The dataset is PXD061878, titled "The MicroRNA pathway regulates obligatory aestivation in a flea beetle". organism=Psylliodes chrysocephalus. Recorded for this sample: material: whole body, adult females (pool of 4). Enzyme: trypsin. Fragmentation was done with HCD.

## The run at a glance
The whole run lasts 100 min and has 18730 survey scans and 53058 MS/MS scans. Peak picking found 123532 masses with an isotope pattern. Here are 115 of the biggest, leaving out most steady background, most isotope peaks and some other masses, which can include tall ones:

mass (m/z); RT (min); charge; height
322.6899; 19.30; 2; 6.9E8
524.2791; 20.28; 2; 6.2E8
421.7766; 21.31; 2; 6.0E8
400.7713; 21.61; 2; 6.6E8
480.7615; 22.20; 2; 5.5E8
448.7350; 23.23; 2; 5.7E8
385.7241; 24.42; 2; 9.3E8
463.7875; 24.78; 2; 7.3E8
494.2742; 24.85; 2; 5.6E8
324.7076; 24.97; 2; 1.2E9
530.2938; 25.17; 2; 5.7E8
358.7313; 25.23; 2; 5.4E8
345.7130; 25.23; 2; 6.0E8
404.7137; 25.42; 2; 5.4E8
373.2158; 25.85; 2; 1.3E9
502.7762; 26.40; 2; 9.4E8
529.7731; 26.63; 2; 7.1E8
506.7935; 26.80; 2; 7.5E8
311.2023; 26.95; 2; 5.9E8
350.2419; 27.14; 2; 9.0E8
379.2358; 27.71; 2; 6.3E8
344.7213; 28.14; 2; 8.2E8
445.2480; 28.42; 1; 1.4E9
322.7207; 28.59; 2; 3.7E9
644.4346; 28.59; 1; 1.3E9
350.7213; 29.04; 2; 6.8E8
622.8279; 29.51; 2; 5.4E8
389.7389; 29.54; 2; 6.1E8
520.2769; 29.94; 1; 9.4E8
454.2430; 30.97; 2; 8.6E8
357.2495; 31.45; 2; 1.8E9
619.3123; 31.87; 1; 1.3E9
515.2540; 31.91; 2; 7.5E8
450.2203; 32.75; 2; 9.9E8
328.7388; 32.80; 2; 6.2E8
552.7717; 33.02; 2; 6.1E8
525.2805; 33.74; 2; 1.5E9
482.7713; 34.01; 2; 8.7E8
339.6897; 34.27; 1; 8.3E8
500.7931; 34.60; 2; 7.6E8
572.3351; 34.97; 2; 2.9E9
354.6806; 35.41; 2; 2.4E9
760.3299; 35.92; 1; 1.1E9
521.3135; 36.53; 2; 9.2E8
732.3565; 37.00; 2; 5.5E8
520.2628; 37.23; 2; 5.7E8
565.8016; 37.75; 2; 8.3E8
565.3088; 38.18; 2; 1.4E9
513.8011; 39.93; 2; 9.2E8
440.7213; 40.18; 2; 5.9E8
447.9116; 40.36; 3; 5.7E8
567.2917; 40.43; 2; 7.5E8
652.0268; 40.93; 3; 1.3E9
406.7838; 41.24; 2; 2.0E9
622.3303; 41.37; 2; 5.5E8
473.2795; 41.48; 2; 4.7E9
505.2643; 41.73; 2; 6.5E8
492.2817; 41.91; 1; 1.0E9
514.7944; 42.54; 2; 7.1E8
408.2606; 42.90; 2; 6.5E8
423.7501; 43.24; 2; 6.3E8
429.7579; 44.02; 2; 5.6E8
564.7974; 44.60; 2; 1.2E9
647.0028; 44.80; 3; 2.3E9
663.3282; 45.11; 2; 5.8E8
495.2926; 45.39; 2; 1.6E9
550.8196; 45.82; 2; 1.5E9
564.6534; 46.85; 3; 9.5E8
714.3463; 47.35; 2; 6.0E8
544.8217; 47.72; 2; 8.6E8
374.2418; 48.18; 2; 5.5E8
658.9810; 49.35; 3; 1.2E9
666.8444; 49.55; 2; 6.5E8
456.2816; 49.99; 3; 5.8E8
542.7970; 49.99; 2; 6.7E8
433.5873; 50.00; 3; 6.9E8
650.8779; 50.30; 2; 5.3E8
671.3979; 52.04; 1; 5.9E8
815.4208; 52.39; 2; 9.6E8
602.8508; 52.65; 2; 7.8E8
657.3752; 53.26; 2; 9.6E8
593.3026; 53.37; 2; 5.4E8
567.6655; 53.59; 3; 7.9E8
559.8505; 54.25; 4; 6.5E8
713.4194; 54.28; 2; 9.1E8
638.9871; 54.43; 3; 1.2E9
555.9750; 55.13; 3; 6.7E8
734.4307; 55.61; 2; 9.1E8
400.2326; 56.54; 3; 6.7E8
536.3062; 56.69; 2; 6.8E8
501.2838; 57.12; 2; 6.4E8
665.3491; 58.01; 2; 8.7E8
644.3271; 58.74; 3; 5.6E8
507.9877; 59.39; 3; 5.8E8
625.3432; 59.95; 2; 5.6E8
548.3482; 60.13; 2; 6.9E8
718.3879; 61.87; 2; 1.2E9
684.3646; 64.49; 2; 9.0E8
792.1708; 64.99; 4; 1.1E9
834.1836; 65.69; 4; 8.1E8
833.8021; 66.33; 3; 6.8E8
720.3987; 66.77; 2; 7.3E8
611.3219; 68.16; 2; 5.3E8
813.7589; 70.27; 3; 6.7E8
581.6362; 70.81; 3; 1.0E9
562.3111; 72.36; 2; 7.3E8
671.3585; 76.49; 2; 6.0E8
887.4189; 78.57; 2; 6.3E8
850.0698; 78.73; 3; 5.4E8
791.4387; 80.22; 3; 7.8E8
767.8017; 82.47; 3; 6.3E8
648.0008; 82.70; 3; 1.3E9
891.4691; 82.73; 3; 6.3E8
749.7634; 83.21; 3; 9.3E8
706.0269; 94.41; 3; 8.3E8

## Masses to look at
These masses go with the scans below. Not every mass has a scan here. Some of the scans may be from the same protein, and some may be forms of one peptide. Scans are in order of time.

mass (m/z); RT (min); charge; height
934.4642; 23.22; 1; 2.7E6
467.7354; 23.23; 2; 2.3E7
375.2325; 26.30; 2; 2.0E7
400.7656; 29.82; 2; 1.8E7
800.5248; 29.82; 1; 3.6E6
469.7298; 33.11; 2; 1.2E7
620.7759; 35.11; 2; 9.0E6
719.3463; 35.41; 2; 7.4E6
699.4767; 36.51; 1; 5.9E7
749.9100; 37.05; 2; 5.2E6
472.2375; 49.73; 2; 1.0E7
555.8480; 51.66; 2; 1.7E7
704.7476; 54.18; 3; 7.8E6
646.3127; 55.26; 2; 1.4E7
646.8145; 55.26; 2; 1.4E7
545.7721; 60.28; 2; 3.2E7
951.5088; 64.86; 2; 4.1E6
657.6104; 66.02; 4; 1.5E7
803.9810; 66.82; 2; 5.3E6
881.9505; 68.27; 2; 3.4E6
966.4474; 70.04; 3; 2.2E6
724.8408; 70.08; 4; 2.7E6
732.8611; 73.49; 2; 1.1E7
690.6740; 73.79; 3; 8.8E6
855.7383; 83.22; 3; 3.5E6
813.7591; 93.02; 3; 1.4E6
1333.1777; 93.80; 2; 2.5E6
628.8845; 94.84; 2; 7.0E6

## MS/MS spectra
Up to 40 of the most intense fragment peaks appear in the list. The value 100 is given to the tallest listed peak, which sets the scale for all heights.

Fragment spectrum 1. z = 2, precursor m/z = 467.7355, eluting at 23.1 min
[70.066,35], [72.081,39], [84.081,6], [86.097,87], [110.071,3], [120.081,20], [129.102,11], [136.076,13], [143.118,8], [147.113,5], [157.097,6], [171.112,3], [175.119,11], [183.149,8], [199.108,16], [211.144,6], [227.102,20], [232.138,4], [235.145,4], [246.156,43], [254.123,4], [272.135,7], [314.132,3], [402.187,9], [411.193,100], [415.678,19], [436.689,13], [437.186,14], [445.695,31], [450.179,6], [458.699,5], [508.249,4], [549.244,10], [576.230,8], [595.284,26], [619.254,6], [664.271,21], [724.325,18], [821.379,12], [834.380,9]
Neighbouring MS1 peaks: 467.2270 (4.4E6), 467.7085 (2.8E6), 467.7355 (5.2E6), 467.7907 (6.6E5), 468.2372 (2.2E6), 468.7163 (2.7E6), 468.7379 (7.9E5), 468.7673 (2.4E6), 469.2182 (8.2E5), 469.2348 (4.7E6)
Explained peaks: imm. P (70.066), imm. L/I (86.097), imm. F (120.081), y1 (175.119), a2 (183.149), internal PE-CO (199.108), b2 (211.144), internal PE (227.102), y2 (246.156), internal PES (314.132), y7-H2O++ (402.187), y7++ (411.193), y4 (508.249), internal PESFD (576.230), y5 (595.284), y6 (724.325), y7 (821.379)
Candidates:
  IPESFDAR (very high)
Protein: Peptidase C1A papain C-terminal domain-containing protein (PSYICH_LOCUS11231, A0A9P0GID6)

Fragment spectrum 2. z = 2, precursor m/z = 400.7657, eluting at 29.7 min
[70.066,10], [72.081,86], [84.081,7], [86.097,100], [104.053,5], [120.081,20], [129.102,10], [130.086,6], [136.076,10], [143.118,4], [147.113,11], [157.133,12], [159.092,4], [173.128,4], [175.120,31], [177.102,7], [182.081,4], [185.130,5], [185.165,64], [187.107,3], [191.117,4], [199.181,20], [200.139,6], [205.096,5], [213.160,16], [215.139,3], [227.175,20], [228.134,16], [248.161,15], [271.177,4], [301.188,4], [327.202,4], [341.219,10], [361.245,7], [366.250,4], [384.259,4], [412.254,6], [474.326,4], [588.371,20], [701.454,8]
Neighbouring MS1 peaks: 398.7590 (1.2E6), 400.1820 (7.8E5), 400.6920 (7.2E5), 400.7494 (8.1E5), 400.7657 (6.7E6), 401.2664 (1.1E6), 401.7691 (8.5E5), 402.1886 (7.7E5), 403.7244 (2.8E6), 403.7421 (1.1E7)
Explained peaks: imm. V (72.081), imm. K-NH3 (84.081), imm. L/I (86.097), y1-H2O (129.102), y1-NH3 (130.086), y1 (147.113), a2 (185.165), internal LI-CO (199.181), internal LN-CO (200.139), b2 (213.160), internal IT (215.139), internal LI (227.175), internal LN (228.134), y2 (248.161), b3 (327.202), internal LNL (341.219), y3 (361.245), y4 (474.326), y5 (588.371), y6 (701.454)
Candidates:
  VLNLITK (very high)
Protein: Cystathionine beta-synthase (PSYICH_LOCUS10990, A0A9P0D205)

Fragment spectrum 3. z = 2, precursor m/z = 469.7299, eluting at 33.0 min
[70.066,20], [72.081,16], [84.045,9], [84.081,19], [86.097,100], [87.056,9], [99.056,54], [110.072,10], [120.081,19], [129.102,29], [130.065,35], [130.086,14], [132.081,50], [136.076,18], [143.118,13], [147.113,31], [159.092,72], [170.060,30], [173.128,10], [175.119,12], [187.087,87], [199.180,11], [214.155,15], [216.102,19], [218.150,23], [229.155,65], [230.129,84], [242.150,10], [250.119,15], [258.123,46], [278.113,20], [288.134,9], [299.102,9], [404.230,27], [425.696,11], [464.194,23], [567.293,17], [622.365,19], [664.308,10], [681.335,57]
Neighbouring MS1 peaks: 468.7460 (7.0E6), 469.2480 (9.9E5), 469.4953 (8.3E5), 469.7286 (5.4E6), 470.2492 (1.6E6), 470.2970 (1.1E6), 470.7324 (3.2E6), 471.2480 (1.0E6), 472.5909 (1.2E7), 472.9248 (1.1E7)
Explained peaks: imm. K-NH3 (84.081), imm. N (87.056), y1-H2O (129.102), y1-NH3 (130.086), imm. Y (136.076), y1 (147.113), imm. W (159.092), y2 (218.150), a2 (230.129), b2 (258.123), y3 (404.230), y6-NH3++ (425.696), internal WNY (464.194), y4 (567.293), y5-NH3 (664.308), y5 (681.335)
Candidates:
  AWNYWAK (very high)
Protein: Peptidase C1A papain C-terminal domain-containing protein (PSYICH_LOCUS11231, A0A9P0GID6)

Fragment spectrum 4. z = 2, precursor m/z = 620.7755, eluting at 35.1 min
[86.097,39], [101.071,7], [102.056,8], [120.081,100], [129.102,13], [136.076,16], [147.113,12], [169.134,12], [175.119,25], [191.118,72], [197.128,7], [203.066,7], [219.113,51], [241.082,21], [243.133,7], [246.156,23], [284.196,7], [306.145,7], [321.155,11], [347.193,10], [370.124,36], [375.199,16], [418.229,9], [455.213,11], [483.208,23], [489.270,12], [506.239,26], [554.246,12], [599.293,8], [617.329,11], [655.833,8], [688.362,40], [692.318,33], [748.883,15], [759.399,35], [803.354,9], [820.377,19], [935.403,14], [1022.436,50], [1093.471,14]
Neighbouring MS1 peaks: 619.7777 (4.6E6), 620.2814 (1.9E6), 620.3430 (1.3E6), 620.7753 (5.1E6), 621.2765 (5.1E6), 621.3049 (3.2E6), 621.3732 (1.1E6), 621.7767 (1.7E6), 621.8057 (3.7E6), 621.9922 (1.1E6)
Explained peaks: imm. Q (101.071), imm. E (102.056), imm. F (120.081), y1 (175.119), a2 (191.118), internal SD (203.066), b2 (219.113), y2 (246.156), b3 (306.145), y3 (375.199), y4 (506.239), y5 (692.318), y6-NH3 (803.354), y6 (820.377), y7 (935.403), y8 (1022.436), y9 (1093.471)
Candidates:
  FASDQWMEAR (very high)
Protein: Cystathionine beta-synthase (PSYICH_LOCUS10990, A0A9P0D205)

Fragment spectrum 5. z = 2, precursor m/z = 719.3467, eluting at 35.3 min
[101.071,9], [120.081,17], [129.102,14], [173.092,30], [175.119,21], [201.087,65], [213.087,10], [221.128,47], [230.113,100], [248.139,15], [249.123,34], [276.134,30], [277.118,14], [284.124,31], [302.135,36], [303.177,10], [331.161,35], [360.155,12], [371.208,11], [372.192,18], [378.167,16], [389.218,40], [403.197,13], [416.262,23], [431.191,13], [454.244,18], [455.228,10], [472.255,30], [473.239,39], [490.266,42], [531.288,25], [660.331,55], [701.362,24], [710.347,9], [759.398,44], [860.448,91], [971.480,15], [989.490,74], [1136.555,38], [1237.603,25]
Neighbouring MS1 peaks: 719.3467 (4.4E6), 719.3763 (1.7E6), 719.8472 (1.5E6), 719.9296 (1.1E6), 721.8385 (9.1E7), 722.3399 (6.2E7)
Explained peaks: imm. Q (101.071), imm. F (120.081), a2 (173.092), y1 (175.119), b2 (201.087), internal TF-CO (221.128), internal TF (249.123), internal FE (277.118), b3-H2O (284.124), b3 (302.135), y2 (303.177), internal ETF-H2O (360.155), internal ETF (378.167), y3 (416.262), b4-H2O (431.191), y4 (531.288), y5 (660.331), p-H2O++ (710.347), y6 (759.398), y7 (860.448), y8-H2O (971.480), y8 (989.490), y9 (1136.555), y10 (1237.603)
Candidates:
  AETFETVEDIQR (very high)
Protein: Peptidase C1A papain C-terminal domain-containing protein (PSYICH_LOCUS11231, A0A9P0GID6)

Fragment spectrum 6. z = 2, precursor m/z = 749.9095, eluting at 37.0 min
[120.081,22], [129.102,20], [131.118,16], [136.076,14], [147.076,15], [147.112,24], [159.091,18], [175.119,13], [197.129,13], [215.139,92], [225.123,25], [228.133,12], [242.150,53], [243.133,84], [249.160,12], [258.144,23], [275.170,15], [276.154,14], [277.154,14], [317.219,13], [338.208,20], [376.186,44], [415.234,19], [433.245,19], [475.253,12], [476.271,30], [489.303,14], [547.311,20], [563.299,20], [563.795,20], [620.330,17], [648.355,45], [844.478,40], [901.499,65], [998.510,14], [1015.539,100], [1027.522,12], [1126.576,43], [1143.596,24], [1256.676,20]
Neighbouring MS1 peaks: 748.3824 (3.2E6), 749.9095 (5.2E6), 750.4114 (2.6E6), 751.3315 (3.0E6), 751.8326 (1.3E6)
Explained peaks: y1-H2O (129.102), y1 (147.112), internal PV (197.129), a2 (215.139), b2-H2O (225.123), internal LQ (242.150), b2 (243.133), y2-H2O (258.144), y2 (276.154), b3-H2O (338.208), y4 (476.271), y5 (547.311), y11-H2O++ (563.299), y11-NH3++ (563.795), y12-NH3++ (620.330), y6 (648.355), y8 (844.478), y9 (901.499), y10-NH3 (998.510), y10 (1015.539), y11-NH3 (1126.576), y11 (1143.596), y12 (1256.676)
Candidates:
  EILQNGPVTASIEK (very high)
Protein: Peptidase C1A papain C-terminal domain-containing protein (PSYICH_LOCUS11231, A0A9P0GID6)

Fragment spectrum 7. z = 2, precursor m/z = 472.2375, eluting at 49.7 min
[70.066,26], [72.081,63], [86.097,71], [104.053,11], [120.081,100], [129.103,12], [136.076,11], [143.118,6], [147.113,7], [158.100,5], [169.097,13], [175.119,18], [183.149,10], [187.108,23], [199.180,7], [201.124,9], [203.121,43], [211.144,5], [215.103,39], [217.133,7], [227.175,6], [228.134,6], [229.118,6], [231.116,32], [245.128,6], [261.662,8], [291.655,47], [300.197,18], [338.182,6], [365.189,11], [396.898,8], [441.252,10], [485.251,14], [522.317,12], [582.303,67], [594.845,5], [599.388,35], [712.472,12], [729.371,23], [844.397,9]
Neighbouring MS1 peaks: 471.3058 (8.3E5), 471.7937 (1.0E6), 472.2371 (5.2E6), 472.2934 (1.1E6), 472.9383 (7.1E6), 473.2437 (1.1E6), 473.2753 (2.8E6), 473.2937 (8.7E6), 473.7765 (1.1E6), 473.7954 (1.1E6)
Explained peaks: imm. P (70.066), imm. V (72.081), imm. F (120.081), imm. Y (136.076), y1 (175.119), a2 (187.108), b2 (215.103), internal FP-CO (217.133), internal FP (245.128), y4++ (291.655), y2 (338.182), y5++ (365.189), y3 (485.251), y4 (582.303), y5 (729.371), y6 (844.397)
Candidates:
  VDFPFYR (very high)
Protein: Peptidase C1A papain C-terminal domain-containing protein (PSYICH_LOCUS11231, A0A9P0GID6)

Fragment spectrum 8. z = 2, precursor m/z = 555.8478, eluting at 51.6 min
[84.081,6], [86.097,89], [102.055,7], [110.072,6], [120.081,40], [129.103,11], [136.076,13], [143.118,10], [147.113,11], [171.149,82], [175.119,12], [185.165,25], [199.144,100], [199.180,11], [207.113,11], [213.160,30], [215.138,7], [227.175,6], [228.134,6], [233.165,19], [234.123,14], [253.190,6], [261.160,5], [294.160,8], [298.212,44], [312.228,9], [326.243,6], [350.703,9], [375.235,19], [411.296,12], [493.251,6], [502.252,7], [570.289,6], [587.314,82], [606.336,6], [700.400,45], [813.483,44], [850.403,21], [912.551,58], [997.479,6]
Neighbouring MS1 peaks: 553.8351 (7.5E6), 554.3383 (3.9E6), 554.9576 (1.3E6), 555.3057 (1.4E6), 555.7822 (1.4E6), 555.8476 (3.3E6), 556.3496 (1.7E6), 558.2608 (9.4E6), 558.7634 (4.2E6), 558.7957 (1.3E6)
Explained peaks: imm. L/I (86.097), a2 (171.149), y1 (175.119), internal VI-CO (185.165), b2 (199.144), internal IL-CO (199.180), internal VI (213.160), internal IL (227.175), y5++ (294.160), b3 (298.212), internal VVI (312.228), internal VIL (326.243), y6++ (350.703), y3 (375.235), b4 (411.296), y5-NH3 (570.289), y5 (587.314), y6 (700.400), y7 (813.483), y8 (912.551)
Candidates:
  VVVILPDSIR (very high)
Protein: Cystathionine beta-synthase (PSYICH_LOCUS10990, A0A9P0D205)

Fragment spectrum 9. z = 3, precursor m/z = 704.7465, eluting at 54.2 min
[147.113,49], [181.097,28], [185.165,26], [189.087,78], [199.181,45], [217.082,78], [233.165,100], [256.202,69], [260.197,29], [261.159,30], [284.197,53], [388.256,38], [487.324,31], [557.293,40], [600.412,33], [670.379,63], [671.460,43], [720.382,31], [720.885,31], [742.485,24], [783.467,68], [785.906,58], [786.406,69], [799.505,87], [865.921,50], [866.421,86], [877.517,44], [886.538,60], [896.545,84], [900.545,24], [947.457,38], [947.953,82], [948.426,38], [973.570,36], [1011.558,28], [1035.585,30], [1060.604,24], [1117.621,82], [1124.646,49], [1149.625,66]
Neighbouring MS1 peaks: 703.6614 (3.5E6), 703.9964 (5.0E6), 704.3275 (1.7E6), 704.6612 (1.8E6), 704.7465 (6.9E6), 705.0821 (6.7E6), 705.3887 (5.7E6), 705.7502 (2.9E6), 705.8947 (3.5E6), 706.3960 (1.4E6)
Explained peaks: y1 (147.113), a2 (199.181), internal GLL (284.197), y4 (388.256), y5 (487.324), y6 (600.412), b6 (670.379), y8 (742.485), b7 (783.467), y9 (799.505), y10 (886.538), b8 (896.545), y11 (973.570), y12 (1060.604), y13 (1117.621)
Candidates:
  LIKEEGLLVGSSSGAALVAAVK (very high)
Protein: Cystathionine beta-synthase (PSYICH_LOCUS10990, A0A9P0D205)

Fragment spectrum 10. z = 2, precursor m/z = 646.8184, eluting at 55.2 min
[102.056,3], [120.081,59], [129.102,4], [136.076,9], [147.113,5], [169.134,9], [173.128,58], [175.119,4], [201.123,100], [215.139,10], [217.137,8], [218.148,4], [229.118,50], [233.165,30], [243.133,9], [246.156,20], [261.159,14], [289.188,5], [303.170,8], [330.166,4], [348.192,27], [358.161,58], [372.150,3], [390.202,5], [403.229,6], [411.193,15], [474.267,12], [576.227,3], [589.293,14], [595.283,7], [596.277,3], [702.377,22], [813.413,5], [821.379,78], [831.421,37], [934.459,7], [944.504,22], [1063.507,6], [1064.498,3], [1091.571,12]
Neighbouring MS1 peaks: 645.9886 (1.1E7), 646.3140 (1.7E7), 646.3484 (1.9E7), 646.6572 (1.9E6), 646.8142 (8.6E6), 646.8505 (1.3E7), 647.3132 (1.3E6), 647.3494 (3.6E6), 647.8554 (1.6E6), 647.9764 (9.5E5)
Explained peaks: imm. E (102.056), imm. F (120.081), y1 (175.119), a2 (201.123), internal IE-CO (215.139), b2 (229.118), internal IE (243.133), y2 (246.156), a3 (330.166), b3 (358.161), y7++ (411.193), internal PESFD (576.227), y5 (595.283), y7 (821.379), y8 (934.459), y9 (1063.507)
Candidates:
  DIEIPESFDAR picked at isotope +1 (high)
Protein: Peptidase C1A papain C-terminal domain-containing protein (PSYICH_LOCUS11231, A0A9P0GID6)

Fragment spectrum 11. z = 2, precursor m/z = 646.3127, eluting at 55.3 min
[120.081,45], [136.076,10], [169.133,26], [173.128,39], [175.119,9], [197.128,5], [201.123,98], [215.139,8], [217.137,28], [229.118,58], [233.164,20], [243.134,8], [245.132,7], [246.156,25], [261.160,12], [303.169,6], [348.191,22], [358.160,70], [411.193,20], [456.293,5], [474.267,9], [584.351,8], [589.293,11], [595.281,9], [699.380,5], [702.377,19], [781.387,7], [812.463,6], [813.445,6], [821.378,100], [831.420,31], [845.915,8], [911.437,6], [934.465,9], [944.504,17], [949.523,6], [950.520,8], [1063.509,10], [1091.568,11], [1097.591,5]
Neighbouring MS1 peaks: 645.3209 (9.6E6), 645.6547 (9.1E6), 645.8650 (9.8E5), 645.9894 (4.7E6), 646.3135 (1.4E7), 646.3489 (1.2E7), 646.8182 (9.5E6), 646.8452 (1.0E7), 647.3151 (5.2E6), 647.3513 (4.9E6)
Compared with scan 1, the neutral mass is about 357.15 Da heavier. The peaks in common include scan 1's y1, y2, y5, y7 and y7++.
Explained peaks: imm. F (120.081), y1 (175.119), a2 (201.123), internal IE-CO (215.139), b2 (229.118), internal IE (243.134), y2 (246.156), b3 (358.160), y7++ (411.193), y5 (595.281), y7 (821.378), y8 (934.465), y9 (1063.509)
Candidates:
  DIEIPESFDAR (very high)
Protein: Peptidase C1A papain C-terminal domain-containing protein (PSYICH_LOCUS11231, A0A9P0GID6)
Another precursor seems to contribute: SLFLELDANAAK, 2+, precursor 646.34. Ions: b3 (348.191), y5 (474.267), y6 (589.293), y7 (702.377), y8 (831.420), y9 (944.504), y10 (1091.568)

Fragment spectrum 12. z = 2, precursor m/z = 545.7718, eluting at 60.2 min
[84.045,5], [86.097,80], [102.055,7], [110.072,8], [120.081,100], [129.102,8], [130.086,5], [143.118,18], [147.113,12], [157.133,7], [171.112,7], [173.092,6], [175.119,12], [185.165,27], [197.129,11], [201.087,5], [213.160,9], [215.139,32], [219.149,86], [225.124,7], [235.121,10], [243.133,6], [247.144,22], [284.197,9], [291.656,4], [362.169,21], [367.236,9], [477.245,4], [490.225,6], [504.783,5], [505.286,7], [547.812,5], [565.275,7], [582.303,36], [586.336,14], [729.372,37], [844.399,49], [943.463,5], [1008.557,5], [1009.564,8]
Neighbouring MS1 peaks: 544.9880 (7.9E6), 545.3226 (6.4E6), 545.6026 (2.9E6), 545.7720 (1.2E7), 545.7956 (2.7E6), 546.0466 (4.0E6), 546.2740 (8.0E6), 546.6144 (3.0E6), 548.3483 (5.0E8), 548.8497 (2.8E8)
Compared with scan 7, the neutral mass is about 147.07 Da heavier. Recurring here: scan 7's y1, y4, y4++, y5 and y6. Moved by the same mass: that scan's b2 to 362.169 (b3 here).
Explained peaks: imm. F (120.081), y1 (175.119), a2 (219.149), b2 (247.144), y4++ (291.656), b3 (362.169), y4-NH3 (565.275), y4 (582.303), y5 (729.372), y6 (844.399), y7 (943.463)
Candidates:
  FVDFPFYR (very high)
Protein: Peptidase C1A papain C-terminal domain-containing protein (PSYICH_LOCUS11231, A0A9P0GID6)

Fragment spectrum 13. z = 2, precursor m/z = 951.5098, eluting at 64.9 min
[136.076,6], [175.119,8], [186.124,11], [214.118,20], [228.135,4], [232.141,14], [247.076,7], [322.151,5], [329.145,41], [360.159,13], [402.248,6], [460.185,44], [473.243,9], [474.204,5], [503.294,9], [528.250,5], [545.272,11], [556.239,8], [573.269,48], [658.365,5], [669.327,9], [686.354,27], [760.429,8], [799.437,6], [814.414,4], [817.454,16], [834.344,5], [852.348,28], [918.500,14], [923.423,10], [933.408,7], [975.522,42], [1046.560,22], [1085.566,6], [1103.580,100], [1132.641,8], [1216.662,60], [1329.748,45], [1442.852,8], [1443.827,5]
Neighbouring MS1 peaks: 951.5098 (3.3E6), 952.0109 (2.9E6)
Explained peaks: y1 (175.119), a2 (186.124), b2 (214.118), internal GIG (228.135), y2 (232.141), internal DM (247.076), b3 (329.145), internal DMI (360.159), y4 (402.248), b4 (460.185), internal DMII (473.243), y5 (503.294), a5 (545.272), b5-NH3 (556.239), b5 (573.269), b6-NH3 (669.327), b6 (686.354), y8 (760.429), b7 (799.437), y9 (817.454), y10 (918.500), y11 (975.522), y12 (1046.560), b11 (1085.566), y13 (1103.580), y14 (1216.662), y15 (1329.748)
Candidates:
  NVDMIIIGAGTGGTVTGIGR (very high)
Protein: Cystathionine beta-synthase (PSYICH_LOCUS10990, A0A9P0D205)

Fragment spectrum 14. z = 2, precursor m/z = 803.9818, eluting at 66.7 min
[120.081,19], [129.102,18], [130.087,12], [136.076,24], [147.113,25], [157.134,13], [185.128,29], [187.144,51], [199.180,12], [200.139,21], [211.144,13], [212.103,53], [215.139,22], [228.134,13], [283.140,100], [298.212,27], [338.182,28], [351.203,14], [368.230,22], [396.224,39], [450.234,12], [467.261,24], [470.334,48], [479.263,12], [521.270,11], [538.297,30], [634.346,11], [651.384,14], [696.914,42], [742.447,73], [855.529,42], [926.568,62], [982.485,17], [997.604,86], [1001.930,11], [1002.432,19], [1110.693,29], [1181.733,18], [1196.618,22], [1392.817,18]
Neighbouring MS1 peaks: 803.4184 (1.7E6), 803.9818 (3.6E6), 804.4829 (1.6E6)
Explained peaks: y1-H2O (129.102), y1-NH3 (130.087), y1 (147.113), internal AL-CO (157.134), internal AL (185.128), a2 (187.144), internal LP (211.144), internal PN (212.103), b2 (215.139), internal PNA (283.140), internal LPNA (396.224), internal PNALA (467.261), y4 (470.334), b5-H2O (479.263), internal PNALAA (538.297), y14++ (696.914), y7 (742.447), y8 (855.529), y9 (926.568), y10 (997.604), y11 (1110.693), y12 (1181.733), y14 (1392.817)
Candidates:
  TLPNALAAIGNTPLIK (very high)
Protein: Cystathionine beta-synthase (PSYICH_LOCUS10990, A0A9P0D205)

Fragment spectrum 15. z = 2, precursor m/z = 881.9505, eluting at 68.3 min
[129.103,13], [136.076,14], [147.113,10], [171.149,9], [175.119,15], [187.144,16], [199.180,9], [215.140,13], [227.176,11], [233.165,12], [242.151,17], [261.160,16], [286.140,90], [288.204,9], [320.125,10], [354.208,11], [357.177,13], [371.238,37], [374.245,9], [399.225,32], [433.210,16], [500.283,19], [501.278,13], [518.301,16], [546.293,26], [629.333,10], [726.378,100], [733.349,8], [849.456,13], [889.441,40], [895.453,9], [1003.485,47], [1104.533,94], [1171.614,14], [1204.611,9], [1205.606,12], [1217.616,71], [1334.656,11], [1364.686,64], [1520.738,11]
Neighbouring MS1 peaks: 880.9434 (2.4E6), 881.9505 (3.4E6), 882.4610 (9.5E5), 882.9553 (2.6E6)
Explained peaks: imm. Y (136.076), y1 (175.119), internal LT-CO (187.144), internal LL-CO (199.180), internal LT (215.140), internal LL (227.176), internal LF-CO (233.165), internal LF (261.160), b3 (286.140), y3 (371.238), internal LLF (374.245), b4 (399.225), y4 (500.283), a5 (518.301), b5 (546.293), y6 (726.378), y7 (889.441), y8 (1003.485), y9 (1104.533), y10 (1217.616), y11 (1364.686)
Candidates:
  GDLLFLTNYPEEPVR (very high)
Protein: Signal peptidase complex catalytic subunit SEC11 (PSYICH_LOCUS2828, A0A9P0G3U2)

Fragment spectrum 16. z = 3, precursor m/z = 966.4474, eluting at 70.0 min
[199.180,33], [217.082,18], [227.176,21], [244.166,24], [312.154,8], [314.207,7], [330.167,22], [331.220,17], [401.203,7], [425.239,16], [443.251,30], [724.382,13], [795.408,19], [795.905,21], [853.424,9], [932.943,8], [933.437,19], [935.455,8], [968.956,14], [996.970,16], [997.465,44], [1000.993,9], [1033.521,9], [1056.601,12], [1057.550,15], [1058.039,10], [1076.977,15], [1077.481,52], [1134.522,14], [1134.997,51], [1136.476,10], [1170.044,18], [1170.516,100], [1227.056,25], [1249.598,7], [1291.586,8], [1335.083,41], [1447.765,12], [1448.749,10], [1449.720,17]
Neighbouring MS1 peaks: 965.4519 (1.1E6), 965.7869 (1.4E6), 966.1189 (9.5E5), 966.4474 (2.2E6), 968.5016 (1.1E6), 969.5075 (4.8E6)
Explained peaks: a2 (199.180), b2 (227.176), internal ISE-H2O (312.154), b3 (314.207), internal ISE (330.167), y2 (331.220), internal SEIA (401.203), b4-H2O (425.239), b4 (443.251), b7-H2O (724.382), y15++ (795.408), y15++ isotope (795.905), y17++ (932.943), y17++ isotope (933.437), y19++ (996.970), y19++ isotope (997.465), y20++ (1076.977), y20++ isotope (1077.481)
Candidates:
  LISEIADC[Carbamidomethyl]GAC[Carbamidomethyl]DTEWAVAVASAASDRR picked at isotope +3 (high)
Protein: Peptidase C1A papain C-terminal domain-containing protein (PSYICH_LOCUS11231, A0A9P0GID6)

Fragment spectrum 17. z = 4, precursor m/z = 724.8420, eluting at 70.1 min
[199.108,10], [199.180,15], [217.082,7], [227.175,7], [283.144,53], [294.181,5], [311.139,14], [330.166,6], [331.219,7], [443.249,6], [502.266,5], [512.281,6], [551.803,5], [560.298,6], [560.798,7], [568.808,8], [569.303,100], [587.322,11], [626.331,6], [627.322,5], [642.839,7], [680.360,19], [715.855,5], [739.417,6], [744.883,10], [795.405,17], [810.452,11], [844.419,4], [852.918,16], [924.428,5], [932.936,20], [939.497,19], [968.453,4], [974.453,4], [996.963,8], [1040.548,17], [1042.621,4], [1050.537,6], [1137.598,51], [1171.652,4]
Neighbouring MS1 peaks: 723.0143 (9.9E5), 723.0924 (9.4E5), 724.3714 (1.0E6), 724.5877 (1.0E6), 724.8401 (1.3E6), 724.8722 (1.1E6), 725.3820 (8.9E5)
Explained peaks: a2 (199.180), b2 (227.175), internal ISE (330.166), y2 (331.219), b4 (443.249), y10++ (502.266), y11++ (551.803), y12++ (587.322), y13++ (680.360), y14++ (744.883), y15++ (795.405), y16++ (852.918), y17-NH3++ (924.428), y17++ (932.936), y18++ (968.453), y19++ (996.963)
Candidates:
  LISEIADC[Carbamidomethyl]GAC[Carbamidomethyl]DTEWAVAVASAASDRR picked at isotope +2 (very high)
Protein: Peptidase C1A papain C-terminal domain-containing protein (PSYICH_LOCUS11231, A0A9P0GID6)

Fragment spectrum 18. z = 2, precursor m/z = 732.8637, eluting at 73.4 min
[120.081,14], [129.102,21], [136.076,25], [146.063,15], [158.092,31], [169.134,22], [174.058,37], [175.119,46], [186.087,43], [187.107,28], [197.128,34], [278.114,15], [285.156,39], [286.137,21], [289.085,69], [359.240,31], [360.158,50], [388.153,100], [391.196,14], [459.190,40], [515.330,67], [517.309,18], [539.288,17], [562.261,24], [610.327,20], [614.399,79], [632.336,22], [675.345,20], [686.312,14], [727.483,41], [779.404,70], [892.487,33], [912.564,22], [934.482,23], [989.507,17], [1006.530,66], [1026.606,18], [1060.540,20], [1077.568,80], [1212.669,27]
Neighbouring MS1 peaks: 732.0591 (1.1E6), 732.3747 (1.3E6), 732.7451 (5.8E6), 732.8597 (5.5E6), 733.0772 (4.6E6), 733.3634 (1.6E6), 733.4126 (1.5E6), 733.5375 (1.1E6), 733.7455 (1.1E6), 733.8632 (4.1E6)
Explained peaks: imm. F (120.081), a1 (146.063), y1-NH3 (158.092), b1 (174.058), y1 (175.119), internal AN (186.087), internal VAN (285.156), internal DVA (286.137), b2 (289.085), a3 (360.158), b3 (388.153), b4 (459.190), y4 (517.309), y9++ (539.288), y5 (632.336), b6 (686.312), y6 (779.404), y7 (892.487), y8-NH3 (989.507), y8 (1006.530), y9-NH3 (1060.540), y9 (1077.568)
Candidates:
  [Acetyl]-MDVANLFDDVKR (very high)
Protein: Signal peptidase complex catalytic subunit SEC11 (PSYICH_LOCUS2828, A0A9P0G3U2)

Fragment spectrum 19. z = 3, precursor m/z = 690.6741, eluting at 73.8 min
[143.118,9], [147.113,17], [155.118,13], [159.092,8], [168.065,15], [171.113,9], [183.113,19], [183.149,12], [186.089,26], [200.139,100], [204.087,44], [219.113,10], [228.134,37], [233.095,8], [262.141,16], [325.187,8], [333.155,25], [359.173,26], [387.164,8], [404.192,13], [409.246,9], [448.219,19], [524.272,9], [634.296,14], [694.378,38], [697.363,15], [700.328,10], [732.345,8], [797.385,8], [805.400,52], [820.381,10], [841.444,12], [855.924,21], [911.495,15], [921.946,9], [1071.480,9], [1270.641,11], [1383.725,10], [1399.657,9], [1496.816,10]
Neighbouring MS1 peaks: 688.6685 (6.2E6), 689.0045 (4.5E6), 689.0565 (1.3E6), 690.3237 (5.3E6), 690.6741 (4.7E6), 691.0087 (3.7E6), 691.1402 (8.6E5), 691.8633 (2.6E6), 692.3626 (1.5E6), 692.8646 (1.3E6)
Explained peaks: y1 (147.113), imm. W (159.092), a2 (200.139), b2 (228.134), internal MT (233.095), y2 (262.141), internal PLN (325.187), b3 (359.173), y3 (448.219), y4 (634.296), y10++ (700.328), y12++ (805.400), y5 (820.381), y13++ (855.924), y7 (1071.480), y10 (1399.657)
Candidates:
  NLMTPLNTLNHWWWDK picked at isotope +1 (very high)
Protein: Cystathionine beta-synthase (PSYICH_LOCUS10990, A0A9P0D205)

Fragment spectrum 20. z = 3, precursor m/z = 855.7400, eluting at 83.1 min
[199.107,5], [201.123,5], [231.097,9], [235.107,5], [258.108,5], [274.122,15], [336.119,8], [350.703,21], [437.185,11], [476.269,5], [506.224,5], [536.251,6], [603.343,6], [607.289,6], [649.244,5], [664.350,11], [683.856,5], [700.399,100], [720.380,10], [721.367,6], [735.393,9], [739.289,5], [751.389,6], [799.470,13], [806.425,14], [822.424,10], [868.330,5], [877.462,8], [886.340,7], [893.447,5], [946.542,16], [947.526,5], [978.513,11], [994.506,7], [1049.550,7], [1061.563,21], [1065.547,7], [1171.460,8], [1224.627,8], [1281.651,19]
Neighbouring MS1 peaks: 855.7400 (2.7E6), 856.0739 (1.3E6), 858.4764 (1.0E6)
Explained peaks: internal PT (199.107), internal TV (201.123), b2 (231.097), internal GYD (336.119), y6++ (350.703), y5 (603.343), y6 (700.399), b6-H2O (739.289), y7 (799.470), b7-H2O (868.330), b7 (886.340), y8 (946.542), y9 (1061.563), b10 (1171.460), y10 (1224.627), y11 (1281.651)
Candidates:
  TETDFYEVEGIGYDFVPTVLDR (high)
Protein: Cystathionine beta-synthase (PSYICH_LOCUS10990, A0A9P0D205)

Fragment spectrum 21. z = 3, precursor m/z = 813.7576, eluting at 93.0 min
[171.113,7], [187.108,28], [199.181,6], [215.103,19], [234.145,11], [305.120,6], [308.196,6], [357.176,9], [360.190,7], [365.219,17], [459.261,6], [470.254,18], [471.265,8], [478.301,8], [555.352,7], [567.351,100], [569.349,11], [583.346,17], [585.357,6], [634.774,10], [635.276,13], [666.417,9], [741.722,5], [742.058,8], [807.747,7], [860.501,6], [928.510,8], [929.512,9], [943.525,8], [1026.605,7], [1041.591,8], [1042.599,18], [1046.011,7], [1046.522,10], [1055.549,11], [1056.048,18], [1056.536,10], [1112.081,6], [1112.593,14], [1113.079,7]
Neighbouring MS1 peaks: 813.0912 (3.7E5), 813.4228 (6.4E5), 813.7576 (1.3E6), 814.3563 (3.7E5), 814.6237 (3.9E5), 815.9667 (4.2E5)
Explained peaks: nothing assigned
Candidates: not identified

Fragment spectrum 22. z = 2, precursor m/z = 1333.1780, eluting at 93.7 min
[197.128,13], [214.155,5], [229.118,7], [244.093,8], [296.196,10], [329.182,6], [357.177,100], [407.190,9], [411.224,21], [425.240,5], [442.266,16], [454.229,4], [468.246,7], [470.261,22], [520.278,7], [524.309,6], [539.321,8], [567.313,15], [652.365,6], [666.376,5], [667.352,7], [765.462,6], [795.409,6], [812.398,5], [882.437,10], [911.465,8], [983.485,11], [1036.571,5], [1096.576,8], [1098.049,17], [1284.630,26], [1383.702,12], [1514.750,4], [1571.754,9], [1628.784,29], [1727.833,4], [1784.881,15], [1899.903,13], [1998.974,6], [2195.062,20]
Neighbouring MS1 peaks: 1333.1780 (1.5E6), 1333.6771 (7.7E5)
Explained peaks: internal PV (197.128), b2 (229.118), internal DQ (244.093), internal PVV (296.196), a3 (329.182), b3 (357.177), y3 (407.190), internal PVVD (411.224), a4 (442.266), internal DQIP (454.229), internal PVVDG (468.246), b4 (470.261), y4 (520.278), a5 (539.321), b5 (567.313), b6 (666.376), y5 (667.352), b7 (765.462), y6 (795.409), y7 (882.437), y8 (983.485), b10 (1036.571), y9 (1096.576), y21++ (1098.049), y11 (1284.630), y12 (1383.702), y13 (1514.750), y14 (1571.754), y15 (1628.784), y16 (1727.833), y17 (1784.881), y18 (1899.903), y19 (1998.974), y21 (2195.062)
Candidates:
  LDQIPVVDGVGGMVGMLTSQFLMEK picked at isotope +1 (very high)
Protein: Cystathionine beta-synthase (PSYICH_LOCUS10990, A0A9P0D205)

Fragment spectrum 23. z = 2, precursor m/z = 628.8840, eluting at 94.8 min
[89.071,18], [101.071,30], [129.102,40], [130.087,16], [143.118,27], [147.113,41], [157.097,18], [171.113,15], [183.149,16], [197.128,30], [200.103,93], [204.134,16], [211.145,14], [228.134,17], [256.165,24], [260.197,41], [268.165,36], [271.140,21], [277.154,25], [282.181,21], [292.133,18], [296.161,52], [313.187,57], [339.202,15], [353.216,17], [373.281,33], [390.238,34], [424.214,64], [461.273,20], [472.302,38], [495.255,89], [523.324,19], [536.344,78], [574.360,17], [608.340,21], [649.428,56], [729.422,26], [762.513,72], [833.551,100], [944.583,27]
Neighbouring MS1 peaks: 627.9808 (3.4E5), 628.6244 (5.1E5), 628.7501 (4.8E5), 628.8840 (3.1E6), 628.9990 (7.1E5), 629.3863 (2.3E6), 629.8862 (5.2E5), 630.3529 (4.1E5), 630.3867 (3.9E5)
Explained peaks: imm. Q (101.071), y1-H2O (129.102), y1-NH3 (130.087), y1 (147.113), a2 (197.128), internal AQ (200.103), y2 (260.197), a3 (268.165), internal AQA (271.140), internal IY (277.154), b3 (296.161), internal LAQ (313.187), y3 (373.281), internal LIY (390.238), internal ALIY (461.273), b5 (495.255), y4 (536.344), b6 (608.340), y5 (649.428), y6 (762.513), y7 (833.551), y8-NH3 (944.583)
Candidates:
  [Gln->pyro-Glu]-QLAQALIYLLK (very high)
Protein: mRNA-decapping enzyme C-terminal domain-containing protein (PSYICH_LOCUS11371, A0A9P0CYW2)

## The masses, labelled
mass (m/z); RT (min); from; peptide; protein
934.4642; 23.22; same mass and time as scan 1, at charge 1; IPESFDAR; Peptidase C1A papain C-terminal domain-containing protein (A0A9P0GID6)
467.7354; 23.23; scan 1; IPESFDAR; Peptidase C1A papain C-terminal domain-containing protein (A0A9P0GID6)
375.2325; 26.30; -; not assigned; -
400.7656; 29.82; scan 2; VLNLITK; Cystathionine beta-synthase (A0A9P0D205)
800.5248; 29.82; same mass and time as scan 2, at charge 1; VLNLITK; Cystathionine beta-synthase (A0A9P0D205)
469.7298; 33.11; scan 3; AWNYWAK; Peptidase C1A papain C-terminal domain-containing protein (A0A9P0GID6)
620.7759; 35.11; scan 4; FASDQWMEAR; Cystathionine beta-synthase (A0A9P0D205)
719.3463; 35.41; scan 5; AETFETVEDIQR; Peptidase C1A papain C-terminal domain-containing protein (A0A9P0GID6)
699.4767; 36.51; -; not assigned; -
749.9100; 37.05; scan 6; EILQNGPVTASIEK; Peptidase C1A papain C-terminal domain-containing protein (A0A9P0GID6)
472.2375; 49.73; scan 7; VDFPFYR; Peptidase C1A papain C-terminal domain-containing protein (A0A9P0GID6)
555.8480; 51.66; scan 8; VVVILPDSIR; Cystathionine beta-synthase (A0A9P0D205)
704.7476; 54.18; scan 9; LIKEEGLLVGSSSGAALVAAVK; Cystathionine beta-synthase (A0A9P0D205)
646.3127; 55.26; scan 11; DIEIPESFDAR; Peptidase C1A papain C-terminal domain-containing protein (A0A9P0GID6)
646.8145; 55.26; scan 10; DIEIPESFDAR picked at isotope +1; Peptidase C1A papain C-terminal domain-containing protein (A0A9P0GID6)
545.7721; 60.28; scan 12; FVDFPFYR; Peptidase C1A papain C-terminal domain-containing protein (A0A9P0GID6)
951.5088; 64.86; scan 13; NVDMIIIGAGTGGTVTGIGR; Cystathionine beta-synthase (A0A9P0D205)
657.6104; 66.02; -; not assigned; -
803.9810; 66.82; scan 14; TLPNALAAIGNTPLIK; Cystathionine beta-synthase (A0A9P0D205)
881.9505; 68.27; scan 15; GDLLFLTNYPEEPVR; Signal peptidase complex catalytic subunit SEC11 (A0A9P0G3U2)
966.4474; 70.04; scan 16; LISEIADC[Carbamidomethyl]GAC[Carbamidomethyl]DTEWAVAVASAASDRR picked at isotope +3; Peptidase C1A papain C-terminal domain-containing protein (A0A9P0GID6)
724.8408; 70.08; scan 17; LISEIADC[Carbamidomethyl]GAC[Carbamidomethyl]DTEWAVAVASAASDRR picked at isotope +2; Peptidase C1A papain C-terminal domain-containing protein (A0A9P0GID6)
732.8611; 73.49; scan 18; [Acetyl]-MDVANLFDDVKR; Signal peptidase complex catalytic subunit SEC11 (A0A9P0G3U2)
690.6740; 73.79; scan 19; NLMTPLNTLNHWWWDK picked at isotope +1; Cystathionine beta-synthase (A0A9P0D205)
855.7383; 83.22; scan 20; TETDFYEVEGIGYDFVPTVLDR; Cystathionine beta-synthase (A0A9P0D205)
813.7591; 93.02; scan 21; not assigned; -
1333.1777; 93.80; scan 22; LDQIPVVDGVGGMVGMLTSQFLMEK picked at isotope +1; Cystathionine beta-synthase (A0A9P0D205)
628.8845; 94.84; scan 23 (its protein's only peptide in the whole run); [Gln->pyro-Glu]-QLAQALIYLLK; mRNA-decapping enzyme C-terminal domain-containing protein (A0A9P0CYW2) (rests on one peptide)

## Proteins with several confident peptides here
- Scans 1, 3, 5, 6, 7, 10, 11, 12, 16 and 17: 8 peptides of Peptidase C1A papain C-terminal domain-containing protein (PSYICH_LOCUS11231, A0A9P0GID6). These scans cover residues 29-39, 48-74, 105-111 and 178-211 of its 280 residues.
- Scans 2, 4, 8, 9, 13, 14, 19, 20 and 22: 9 peptides of Cystathionine beta-synthase (PSYICH_LOCUS10990, A0A9P0D205). These scans cover residues 67-82, 238-257, 287-308, 329-350, 361-370, 376-401, 423-429 and 432-456 of its 527 residues.
- Scans 15 and 18: 2 peptides of Signal peptidase complex catalytic subunit SEC11 (PSYICH_LOCUS2828, A0A9P0G3U2). These scans cover residues 1-12 and 64-78 of its 179 residues.